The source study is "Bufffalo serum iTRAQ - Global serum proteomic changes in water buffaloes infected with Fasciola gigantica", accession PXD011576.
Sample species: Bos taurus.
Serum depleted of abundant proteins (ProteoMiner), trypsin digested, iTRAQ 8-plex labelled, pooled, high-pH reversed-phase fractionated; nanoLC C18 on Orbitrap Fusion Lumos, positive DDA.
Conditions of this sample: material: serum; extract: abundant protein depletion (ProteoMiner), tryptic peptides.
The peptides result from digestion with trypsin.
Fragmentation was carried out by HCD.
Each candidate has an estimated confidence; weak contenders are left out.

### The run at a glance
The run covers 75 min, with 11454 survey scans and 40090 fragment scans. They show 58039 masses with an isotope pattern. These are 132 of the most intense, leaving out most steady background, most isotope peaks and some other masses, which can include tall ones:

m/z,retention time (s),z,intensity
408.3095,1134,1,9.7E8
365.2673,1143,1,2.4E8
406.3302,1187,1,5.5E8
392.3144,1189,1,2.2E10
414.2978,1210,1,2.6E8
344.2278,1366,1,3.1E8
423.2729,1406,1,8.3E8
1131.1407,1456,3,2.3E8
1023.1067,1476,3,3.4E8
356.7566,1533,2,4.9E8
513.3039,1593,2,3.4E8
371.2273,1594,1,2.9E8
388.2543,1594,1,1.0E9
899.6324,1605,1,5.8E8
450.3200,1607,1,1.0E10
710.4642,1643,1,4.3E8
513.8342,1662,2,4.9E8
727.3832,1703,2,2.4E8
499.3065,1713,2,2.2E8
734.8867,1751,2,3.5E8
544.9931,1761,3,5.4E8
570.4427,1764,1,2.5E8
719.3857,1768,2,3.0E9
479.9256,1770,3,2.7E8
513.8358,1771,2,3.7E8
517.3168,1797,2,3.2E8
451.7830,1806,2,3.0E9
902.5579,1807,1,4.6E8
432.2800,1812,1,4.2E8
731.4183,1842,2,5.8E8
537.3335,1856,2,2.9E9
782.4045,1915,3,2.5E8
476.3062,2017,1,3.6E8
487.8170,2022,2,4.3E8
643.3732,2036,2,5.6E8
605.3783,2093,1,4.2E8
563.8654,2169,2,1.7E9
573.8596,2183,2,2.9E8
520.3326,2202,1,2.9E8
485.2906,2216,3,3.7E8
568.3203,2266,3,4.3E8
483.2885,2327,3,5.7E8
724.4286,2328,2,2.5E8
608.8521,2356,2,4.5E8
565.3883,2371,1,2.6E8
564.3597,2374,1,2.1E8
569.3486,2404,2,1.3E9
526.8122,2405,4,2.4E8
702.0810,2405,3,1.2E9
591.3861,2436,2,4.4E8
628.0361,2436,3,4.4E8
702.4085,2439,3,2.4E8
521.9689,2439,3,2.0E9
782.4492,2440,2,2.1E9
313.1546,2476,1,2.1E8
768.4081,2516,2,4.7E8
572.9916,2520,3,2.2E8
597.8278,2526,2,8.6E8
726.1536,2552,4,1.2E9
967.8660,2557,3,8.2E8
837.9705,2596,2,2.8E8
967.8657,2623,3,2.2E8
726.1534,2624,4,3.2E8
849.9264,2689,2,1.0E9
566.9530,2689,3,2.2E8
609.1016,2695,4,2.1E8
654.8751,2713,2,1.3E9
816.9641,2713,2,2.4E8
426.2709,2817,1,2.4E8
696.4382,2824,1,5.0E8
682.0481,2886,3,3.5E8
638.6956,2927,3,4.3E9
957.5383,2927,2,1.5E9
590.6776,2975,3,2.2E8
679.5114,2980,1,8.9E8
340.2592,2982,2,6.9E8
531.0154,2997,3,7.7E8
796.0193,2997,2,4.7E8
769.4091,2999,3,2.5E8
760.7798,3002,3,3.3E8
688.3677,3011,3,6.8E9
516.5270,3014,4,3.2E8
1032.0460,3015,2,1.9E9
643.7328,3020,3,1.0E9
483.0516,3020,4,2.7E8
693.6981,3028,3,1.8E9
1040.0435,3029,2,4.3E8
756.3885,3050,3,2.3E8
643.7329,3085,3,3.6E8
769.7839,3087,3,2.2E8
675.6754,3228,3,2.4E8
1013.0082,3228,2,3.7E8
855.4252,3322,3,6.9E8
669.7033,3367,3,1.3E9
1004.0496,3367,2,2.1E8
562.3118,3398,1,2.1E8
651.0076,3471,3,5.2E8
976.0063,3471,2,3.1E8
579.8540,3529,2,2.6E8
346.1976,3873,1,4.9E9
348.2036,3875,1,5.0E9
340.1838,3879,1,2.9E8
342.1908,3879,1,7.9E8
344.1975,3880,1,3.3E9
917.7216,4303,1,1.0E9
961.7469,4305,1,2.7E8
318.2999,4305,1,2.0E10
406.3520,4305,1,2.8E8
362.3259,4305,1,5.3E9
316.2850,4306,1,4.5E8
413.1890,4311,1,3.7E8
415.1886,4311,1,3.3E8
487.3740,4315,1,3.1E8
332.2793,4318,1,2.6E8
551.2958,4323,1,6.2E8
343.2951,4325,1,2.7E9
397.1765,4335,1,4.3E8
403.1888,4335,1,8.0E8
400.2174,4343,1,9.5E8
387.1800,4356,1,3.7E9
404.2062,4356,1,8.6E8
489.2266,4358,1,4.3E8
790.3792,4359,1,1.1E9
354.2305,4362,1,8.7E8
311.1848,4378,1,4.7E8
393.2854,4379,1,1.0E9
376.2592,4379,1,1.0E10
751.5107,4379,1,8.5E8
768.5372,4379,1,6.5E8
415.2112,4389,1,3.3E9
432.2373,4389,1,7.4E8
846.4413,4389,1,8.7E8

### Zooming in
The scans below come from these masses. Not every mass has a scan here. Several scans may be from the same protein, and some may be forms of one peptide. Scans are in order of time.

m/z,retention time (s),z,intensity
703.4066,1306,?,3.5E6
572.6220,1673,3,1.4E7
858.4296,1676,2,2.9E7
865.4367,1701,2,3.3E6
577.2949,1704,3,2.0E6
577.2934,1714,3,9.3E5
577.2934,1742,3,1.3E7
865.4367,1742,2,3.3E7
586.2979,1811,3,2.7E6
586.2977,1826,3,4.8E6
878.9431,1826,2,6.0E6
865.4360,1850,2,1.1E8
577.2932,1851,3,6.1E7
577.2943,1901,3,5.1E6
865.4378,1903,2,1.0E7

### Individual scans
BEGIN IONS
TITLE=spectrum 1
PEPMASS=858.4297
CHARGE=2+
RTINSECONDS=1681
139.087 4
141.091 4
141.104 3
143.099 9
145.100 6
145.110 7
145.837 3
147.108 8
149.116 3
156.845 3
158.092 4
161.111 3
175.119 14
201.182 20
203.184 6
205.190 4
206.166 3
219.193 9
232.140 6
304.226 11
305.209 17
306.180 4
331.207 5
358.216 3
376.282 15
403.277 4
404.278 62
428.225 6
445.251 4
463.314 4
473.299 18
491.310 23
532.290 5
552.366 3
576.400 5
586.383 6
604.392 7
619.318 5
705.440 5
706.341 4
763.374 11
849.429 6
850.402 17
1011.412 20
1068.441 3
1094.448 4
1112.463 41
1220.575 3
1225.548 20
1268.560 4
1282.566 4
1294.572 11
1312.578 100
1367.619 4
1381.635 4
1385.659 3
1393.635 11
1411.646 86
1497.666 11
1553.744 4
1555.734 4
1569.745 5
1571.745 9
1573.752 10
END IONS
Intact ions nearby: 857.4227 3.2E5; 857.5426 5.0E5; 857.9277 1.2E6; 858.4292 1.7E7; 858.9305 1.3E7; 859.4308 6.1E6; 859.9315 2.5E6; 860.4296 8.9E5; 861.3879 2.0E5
Ion assignments:
175.119,y1
232.140,y2
331.207,y3
445.251,y4
532.290,y5
619.318,y6
706.341,y7
763.374,y8
850.402,y9
1011.412,y10
1112.463,y11
1225.548,y12
1312.578,y13
404.278,b1
491.310,b2
604.392,b3
705.440,b4
1385.659,b11
158.092,y1-NH3
428.225,y4-NH3
1094.448,y11-H2O
1294.572,y13-H2O
473.299,b2-H2O
586.383,b3-H2O
1367.619,b11-H2O
376.282,a1
463.314,a2
576.400,a3
849.429,precursor-H2O 2+
305.209,tag ion
First choice: [+304.2054]-VSITC[+58.0055]SGSSSNVGR
Est. probability: 90%

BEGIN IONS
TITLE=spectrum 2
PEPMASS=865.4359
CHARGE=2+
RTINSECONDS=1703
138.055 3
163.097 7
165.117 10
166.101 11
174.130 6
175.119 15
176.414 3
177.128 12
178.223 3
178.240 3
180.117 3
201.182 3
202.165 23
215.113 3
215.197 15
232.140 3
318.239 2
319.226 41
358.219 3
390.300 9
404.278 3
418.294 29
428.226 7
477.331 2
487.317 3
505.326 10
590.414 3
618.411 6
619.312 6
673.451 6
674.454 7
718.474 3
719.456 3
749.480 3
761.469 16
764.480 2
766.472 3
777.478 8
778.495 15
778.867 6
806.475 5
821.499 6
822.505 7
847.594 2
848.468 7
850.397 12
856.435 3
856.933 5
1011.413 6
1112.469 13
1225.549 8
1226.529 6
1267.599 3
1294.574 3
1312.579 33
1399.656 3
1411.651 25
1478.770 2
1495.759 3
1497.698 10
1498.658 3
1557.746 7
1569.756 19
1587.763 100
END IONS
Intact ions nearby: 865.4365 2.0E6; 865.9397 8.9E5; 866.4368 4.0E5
Ion assignments:
175.119,y1
232.140,y2
619.312,y6
850.397,y9
1011.413,y10
1112.469,y11
1225.549,y12
1312.579,y13
418.294,b1
505.326,b2
618.411,b3
719.456,b4
1399.656,b11
215.113,y2-NH3
428.226,y4-NH3
1294.574,y13-H2O
487.317,b2-H2O
1267.599,b10-H2O
390.300,a1
477.331,a2
590.414,a3
856.435,precursor-H2O 2+
856.933,precursor-NH3 2+
First choice: [+304.2054]-ISITC[+58.0055]SGSSSNVGR
Est. probability: 90%

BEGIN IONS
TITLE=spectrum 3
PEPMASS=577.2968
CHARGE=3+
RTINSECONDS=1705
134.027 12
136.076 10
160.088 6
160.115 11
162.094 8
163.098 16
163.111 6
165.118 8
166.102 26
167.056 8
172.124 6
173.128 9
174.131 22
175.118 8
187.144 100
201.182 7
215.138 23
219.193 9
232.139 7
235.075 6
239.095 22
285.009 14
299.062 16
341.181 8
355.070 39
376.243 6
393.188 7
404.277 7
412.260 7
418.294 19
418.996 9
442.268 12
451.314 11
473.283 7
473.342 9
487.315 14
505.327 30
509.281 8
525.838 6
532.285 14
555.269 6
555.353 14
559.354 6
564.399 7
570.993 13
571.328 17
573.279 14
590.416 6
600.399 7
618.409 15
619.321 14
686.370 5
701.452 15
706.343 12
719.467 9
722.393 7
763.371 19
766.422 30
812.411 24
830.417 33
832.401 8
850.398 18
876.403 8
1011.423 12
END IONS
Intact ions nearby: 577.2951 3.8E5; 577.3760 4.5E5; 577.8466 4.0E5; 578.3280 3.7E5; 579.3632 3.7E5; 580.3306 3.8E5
Same neutral mass as scan 2, at another charge and at about the same time. The peaks in common include that scan's b2, b3, b4, y1, y2, y6, y9 and y10.
Ion assignments:
175.118,y1
232.139,y2
532.285,y5
619.321,y6
706.343,y7
763.371,y8
850.398,y9
1011.423,y10
418.294,b1
505.327,b2
618.409,b3
719.467,b4
832.401,y9-H2O
487.315,b2-H2O
600.399,b3-H2O
701.452,b4-H2O
590.416,a3
First choice: [+304.2054]-ISITC[+58.0055]SGSSSNVGR
Est. probability: 90%

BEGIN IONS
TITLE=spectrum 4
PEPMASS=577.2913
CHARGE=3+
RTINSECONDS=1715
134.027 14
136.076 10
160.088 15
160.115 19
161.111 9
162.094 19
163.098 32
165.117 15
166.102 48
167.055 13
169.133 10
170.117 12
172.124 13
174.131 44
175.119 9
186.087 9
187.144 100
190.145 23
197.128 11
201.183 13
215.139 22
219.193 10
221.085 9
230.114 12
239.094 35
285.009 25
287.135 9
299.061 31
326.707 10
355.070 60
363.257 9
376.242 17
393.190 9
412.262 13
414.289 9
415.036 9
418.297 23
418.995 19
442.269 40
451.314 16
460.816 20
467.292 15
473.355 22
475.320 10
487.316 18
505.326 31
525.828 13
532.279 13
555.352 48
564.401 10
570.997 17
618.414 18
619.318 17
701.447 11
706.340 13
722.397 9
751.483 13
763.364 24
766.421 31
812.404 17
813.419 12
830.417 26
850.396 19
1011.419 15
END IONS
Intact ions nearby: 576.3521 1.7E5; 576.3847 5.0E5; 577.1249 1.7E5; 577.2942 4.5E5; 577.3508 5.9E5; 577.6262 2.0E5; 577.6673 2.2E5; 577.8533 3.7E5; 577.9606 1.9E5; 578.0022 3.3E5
Same neutral mass as scan 2, in a different charge state and at about the same time. The peaks in common include scan 2's b1, b2, b3, y1, y6, y9 and y10.
Ion assignments:
175.119,y1
532.279,y5
619.318,y6
706.340,y7
763.364,y8
850.396,y9
1011.419,y10
418.297,b1
505.326,b2
618.414,b3
487.316,b2-H2O
701.447,b4-H2O
First choice: [+304.2054]-ISITC[+58.0055]SGSSSNVGR
Est. probability: 90%

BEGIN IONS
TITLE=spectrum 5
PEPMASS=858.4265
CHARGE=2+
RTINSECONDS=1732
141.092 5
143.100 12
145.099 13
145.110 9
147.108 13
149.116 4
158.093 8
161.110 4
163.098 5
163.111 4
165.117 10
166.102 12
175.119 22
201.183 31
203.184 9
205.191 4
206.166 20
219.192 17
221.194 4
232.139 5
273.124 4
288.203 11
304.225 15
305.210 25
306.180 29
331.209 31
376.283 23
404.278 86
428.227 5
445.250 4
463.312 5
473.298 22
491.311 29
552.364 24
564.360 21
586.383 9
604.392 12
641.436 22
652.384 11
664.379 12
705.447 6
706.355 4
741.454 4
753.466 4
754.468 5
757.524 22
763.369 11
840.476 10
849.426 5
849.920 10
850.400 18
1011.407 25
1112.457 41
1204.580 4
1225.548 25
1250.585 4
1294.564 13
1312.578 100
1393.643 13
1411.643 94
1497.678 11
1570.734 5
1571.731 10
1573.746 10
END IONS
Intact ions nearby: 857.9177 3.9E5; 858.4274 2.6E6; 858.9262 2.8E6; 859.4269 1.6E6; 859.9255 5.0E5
Same precursor as scan 1. The peaks in common include scan 1's y4, y7, y8, y9, y10, y11, y12 and y13.
Ion assignments:
175.119,y1
232.139,y2
331.209,y3
445.250,y4
706.355,y7
763.369,y8
850.400,y9
1011.407,y10
1112.457,y11
1225.548,y12
1312.578,y13
404.278,b1
491.311,b2
604.392,b3
705.447,b4
158.093,y1-NH3
428.227,y4-NH3
1294.564,y13-H2O
473.298,b2-H2O
586.383,b3-H2O
376.283,a1
463.312,a2
849.426,precursor-H2O 2+
849.920,precursor-NH3 2+
305.210,tag ion
First choice: [+304.2054]-VSITC[+58.0055]SGSSSNVGR
Est. probability: 90%

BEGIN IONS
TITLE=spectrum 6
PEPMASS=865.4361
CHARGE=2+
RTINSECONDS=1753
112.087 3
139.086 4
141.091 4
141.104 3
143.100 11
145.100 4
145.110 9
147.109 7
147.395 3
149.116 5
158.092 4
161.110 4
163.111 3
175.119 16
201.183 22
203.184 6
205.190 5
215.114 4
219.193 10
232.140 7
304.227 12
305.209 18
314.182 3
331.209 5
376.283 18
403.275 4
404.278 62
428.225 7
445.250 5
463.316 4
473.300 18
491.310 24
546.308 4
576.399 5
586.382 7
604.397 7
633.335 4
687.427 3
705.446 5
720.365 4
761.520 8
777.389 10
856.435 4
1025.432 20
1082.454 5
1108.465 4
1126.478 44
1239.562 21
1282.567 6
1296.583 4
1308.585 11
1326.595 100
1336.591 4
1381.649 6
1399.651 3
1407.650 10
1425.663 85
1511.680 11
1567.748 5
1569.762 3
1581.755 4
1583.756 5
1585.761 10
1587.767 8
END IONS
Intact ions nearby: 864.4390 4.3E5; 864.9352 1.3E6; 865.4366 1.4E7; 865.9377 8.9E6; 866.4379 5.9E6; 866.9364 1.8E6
Ion assignments:
175.119,y1
232.140,y2
633.335,y6
720.365,y7
777.389,y8
1025.432,y10
1126.478,y11
1239.562,y12
1326.595,y13
404.278,b1
491.310,b2
604.397,b3
705.446,b4
158.092,y1-NH3
215.114,y2-NH3
1108.465,y11-H2O
1308.585,y13-H2O
473.300,b2-H2O
586.382,b3-H2O
687.427,b4-H2O
376.283,a1
463.316,a2
576.399,a3
856.435,precursor-H2O 2+
112.087,R-NH3 immonium
First choice: [+304.2054]-VSITC[+58.0055]SGSSSNIGR
Est. probability: 90%

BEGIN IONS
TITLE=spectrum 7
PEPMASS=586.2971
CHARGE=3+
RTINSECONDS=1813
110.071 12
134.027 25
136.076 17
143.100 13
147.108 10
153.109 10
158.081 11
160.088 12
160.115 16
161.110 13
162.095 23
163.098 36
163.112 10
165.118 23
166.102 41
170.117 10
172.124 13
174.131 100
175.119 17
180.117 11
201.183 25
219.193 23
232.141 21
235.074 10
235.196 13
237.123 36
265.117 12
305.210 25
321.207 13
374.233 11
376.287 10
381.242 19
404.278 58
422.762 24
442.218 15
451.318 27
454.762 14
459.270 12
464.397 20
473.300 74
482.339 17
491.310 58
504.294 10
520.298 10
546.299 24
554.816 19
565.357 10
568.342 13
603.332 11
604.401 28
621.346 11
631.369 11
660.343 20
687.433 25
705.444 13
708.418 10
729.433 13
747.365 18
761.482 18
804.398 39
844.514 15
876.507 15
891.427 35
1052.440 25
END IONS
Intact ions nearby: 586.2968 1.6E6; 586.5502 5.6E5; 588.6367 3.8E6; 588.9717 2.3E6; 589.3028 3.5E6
Ion assignments:
175.119,y1
232.141,y2
459.270,y4
660.343,y6
747.365,y7
804.398,y8
891.427,y9
1052.440,y10
404.278,b1
491.310,b2
604.401,b3
705.444,b4
473.300,b2-H2O
687.433,b4-H2O
376.287,a1
305.210,tag ion
First choice: [+304.2054]-VSITC[+58.0055]SGSSNNIGR
Est. probability: 90%

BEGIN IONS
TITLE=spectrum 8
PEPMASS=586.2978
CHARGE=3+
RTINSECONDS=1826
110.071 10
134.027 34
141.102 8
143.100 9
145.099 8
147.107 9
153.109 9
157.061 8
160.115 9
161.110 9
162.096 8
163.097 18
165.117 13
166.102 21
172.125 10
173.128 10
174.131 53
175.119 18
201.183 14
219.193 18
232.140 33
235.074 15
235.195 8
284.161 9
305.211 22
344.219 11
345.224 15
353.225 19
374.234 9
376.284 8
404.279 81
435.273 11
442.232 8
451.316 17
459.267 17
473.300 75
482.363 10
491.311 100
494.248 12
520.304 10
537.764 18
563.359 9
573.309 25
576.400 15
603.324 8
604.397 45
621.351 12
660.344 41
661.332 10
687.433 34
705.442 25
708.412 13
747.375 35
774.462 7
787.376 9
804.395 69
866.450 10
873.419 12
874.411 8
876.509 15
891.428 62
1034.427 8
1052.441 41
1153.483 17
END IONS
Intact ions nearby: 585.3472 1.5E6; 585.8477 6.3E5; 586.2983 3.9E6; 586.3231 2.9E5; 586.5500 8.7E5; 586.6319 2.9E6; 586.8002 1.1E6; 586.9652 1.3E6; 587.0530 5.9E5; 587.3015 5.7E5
Same precursor as scan 7 and at about the same time. The peaks in common include scan 7's y1, y2, y4, y6, y7, y8, y9 and y10.
Ion assignments:
175.119,y1
232.140,y2
345.224,y3
459.267,y4
573.309,y5
660.344,y6
747.375,y7
804.395,y8
891.428,y9
1052.441,y10
1153.483,y11
404.279,b1
491.311,b2
604.397,b3
705.442,b4
787.376,y8-NH3
873.419,y9-H2O
1034.427,y10-H2O
473.300,b2-H2O
687.433,b4-H2O
376.284,a1
576.400,a3
305.211,tag ion
First choice: [+304.2054]-VSITC[+58.0055]SGSSNNIGR
Est. probability: 90%

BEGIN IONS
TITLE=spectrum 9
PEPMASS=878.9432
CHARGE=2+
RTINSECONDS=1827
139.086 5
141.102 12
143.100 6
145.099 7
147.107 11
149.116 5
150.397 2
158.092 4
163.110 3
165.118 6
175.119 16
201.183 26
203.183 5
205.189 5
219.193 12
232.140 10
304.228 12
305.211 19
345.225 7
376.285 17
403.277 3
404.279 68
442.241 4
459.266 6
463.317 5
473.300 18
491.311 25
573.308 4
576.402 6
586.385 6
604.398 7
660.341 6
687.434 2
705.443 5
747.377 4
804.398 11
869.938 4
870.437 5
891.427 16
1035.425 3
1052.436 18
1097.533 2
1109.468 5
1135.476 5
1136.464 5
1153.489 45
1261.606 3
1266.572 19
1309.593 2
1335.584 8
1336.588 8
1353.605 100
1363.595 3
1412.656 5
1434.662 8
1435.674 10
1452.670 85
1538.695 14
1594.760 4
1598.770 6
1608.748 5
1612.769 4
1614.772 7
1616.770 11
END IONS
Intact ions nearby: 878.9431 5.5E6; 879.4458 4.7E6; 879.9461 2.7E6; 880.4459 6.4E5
The same neutral mass as scan 8, in a different charge state and at about the same time. Shared peaks include that scan's y4, y5, y6, y7, y8, y9, y10 and y11.
Ion assignments:
175.119,y1
232.140,y2
345.225,y3
459.266,y4
573.308,y5
660.341,y6
747.377,y7
804.398,y8
891.427,y9
1052.436,y10
1153.489,y11
1266.572,y12
1353.605,y13
404.279,b1
491.311,b2
604.398,b3
705.443,b4
1097.533,b8
1412.656,b11
158.092,y1-NH3
442.241,y4-NH3
1035.425,y10-NH3
1135.476,y11-H2O
1136.464,y11-NH3
1335.584,y13-H2O
1336.588,y13-NH3
473.300,b2-H2O
586.385,b3-H2O
687.434,b4-H2O
376.285,a1
463.317,a2
576.402,a3
869.938,precursor-H2O 2+
870.437,precursor-NH3 2+
305.211,tag ion
First choice: [+304.2054]-VSITC[+58.0055]SGSSNNIGR
Est. probability: 90%

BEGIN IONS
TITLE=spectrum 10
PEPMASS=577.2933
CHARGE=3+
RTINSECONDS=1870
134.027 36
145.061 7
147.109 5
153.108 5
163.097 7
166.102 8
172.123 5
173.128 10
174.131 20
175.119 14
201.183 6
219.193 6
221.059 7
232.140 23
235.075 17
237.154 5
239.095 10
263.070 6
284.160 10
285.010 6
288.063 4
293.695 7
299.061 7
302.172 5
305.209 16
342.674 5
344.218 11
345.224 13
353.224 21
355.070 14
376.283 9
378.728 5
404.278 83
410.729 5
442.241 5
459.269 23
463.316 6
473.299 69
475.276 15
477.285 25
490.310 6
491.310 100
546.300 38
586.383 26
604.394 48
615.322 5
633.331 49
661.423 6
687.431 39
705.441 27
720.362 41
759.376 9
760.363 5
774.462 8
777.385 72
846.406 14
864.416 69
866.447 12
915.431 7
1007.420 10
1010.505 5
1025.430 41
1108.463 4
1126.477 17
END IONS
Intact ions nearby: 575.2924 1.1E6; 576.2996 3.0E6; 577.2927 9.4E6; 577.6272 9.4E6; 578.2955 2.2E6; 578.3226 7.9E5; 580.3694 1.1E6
The same neutral mass as scan 6, in a different charge state, but 2 min later. Shared peaks include scan 6's b4, y1, y2, y6, y7, y8, y10 and y11.
Ion assignments:
175.119,y1
232.140,y2
345.224,y3
459.269,y4
546.300,y5
633.331,y6
720.362,y7
777.385,y8
864.416,y9
1025.430,y10
1126.477,y11
404.278,b1
491.310,b2
604.394,b3
705.441,b4
1010.505,b7
442.241,y4-NH3
615.322,y6-H2O
759.376,y8-H2O
760.363,y8-NH3
846.406,y9-H2O
1007.420,y10-H2O
1108.463,y11-H2O
473.299,b2-H2O
586.383,b3-H2O
687.431,b4-H2O
376.283,a1
463.316,a2
145.061,int(SG)
235.075,int(TC[+58.0055]-CO)
263.070,int(TC[+58.0055])
284.160,int(SIT-H2O)
302.172,int(SIT)
305.209,tag ion
First choice: [+304.2054]-VSITC[+58.0055]SGSSSNIGR
Est. probability: 90%

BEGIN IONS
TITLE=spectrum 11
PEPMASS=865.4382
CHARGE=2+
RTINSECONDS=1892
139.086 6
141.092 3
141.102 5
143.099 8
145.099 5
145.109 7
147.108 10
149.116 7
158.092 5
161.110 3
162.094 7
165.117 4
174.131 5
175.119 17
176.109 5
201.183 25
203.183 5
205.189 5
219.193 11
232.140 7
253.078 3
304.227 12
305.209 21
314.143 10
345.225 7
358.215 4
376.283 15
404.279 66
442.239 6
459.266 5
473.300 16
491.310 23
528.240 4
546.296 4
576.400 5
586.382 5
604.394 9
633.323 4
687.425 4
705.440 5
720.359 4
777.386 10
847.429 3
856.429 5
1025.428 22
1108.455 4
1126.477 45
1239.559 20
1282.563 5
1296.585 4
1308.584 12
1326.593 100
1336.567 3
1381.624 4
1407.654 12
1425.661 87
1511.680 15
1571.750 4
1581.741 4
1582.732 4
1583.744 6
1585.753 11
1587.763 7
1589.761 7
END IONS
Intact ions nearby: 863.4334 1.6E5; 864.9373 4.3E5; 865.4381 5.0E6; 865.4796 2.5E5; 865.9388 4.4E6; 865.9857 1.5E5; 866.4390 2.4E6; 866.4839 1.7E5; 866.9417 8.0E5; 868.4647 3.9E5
The same neutral mass as scan 10, in a different charge state and at about the same time. The peaks in common include that scan's y3, y4, y5, y6, y7, y8, y10 and y11.
Ion assignments:
175.119,y1
232.140,y2
345.225,y3
459.266,y4
546.296,y5
633.323,y6
720.359,y7
777.386,y8
1025.428,y10
1126.477,y11
1239.559,y12
1326.593,y13
404.279,b1
491.310,b2
604.394,b3
705.440,b4
158.092,y1-NH3
442.239,y4-NH3
1108.455,y11-H2O
1308.584,y13-H2O
473.300,b2-H2O
586.382,b3-H2O
687.425,b4-H2O
376.283,a1
576.400,a3
856.429,precursor-H2O 2+
305.209,tag ion
First choice: [+304.2054]-VSITC[+58.0055]SGSSSNIGR
Est. probability: 90%

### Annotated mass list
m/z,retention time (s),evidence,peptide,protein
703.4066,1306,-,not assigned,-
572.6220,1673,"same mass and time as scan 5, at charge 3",[+304.2054]-VSITC[+58.0055]SGSSSNVGR,a variant or close relative of Ig-like domain-containing protein (A6H7J7)
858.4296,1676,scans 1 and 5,[+304.2054]-VSITC[+58.0055]SGSSSNVGR,a variant or close relative of Ig-like domain-containing protein (A6H7J7)
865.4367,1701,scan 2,[+304.2054]-ISITC[+58.0055]SGSSSNVGR,a variant or close relative of Ig-like domain-containing protein (A6H7J7)
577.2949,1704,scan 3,[+304.2054]-ISITC[+58.0055]SGSSSNVGR,a variant or close relative of Ig-like domain-containing protein (A6H7J7)
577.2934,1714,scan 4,[+304.2054]-ISITC[+58.0055]SGSSSNVGR,a variant or close relative of Ig-like domain-containing protein (A6H7J7)
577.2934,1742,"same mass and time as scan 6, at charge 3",[+304.2054]-VSITC[+58.0055]SGSSSNIGR,a variant or close relative of Ig-like domain-containing protein (A6H7J7)
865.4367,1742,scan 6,[+304.2054]-VSITC[+58.0055]SGSSSNIGR,a variant or close relative of Ig-like domain-containing protein (A6H7J7)
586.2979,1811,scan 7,[+304.2054]-VSITC[+58.0055]SGSSNNIGR,a variant or close relative of Ig-like domain-containing protein (A6H7J7)
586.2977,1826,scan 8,[+304.2054]-VSITC[+58.0055]SGSSNNIGR,a variant or close relative of Ig-like domain-containing protein (A6H7J7)
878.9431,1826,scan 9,[+304.2054]-VSITC[+58.0055]SGSSNNIGR,a variant or close relative of Ig-like domain-containing protein (A6H7J7)
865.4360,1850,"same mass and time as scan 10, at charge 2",[+304.2054]-VSITC[+58.0055]SGSSSNIGR,a variant or close relative of Ig-like domain-containing protein (A6H7J7)
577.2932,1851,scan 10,[+304.2054]-VSITC[+58.0055]SGSSSNIGR,a variant or close relative of Ig-like domain-containing protein (A6H7J7)
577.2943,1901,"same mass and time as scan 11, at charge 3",[+304.2054]-VSITC[+58.0055]SGSSSNIGR,a variant or close relative of Ig-like domain-containing protein (A6H7J7)
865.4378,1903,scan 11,[+304.2054]-VSITC[+58.0055]SGSSSNIGR,a variant or close relative of Ig-like domain-containing protein (A6H7J7)

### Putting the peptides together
- Scans 1, 2, 3, 4, 5, 6, 7, 8, 9, 10 and 11: 4 peptides of Ig-like domain-containing protein (A6H7J7, Bos taurus) or of its close relatives.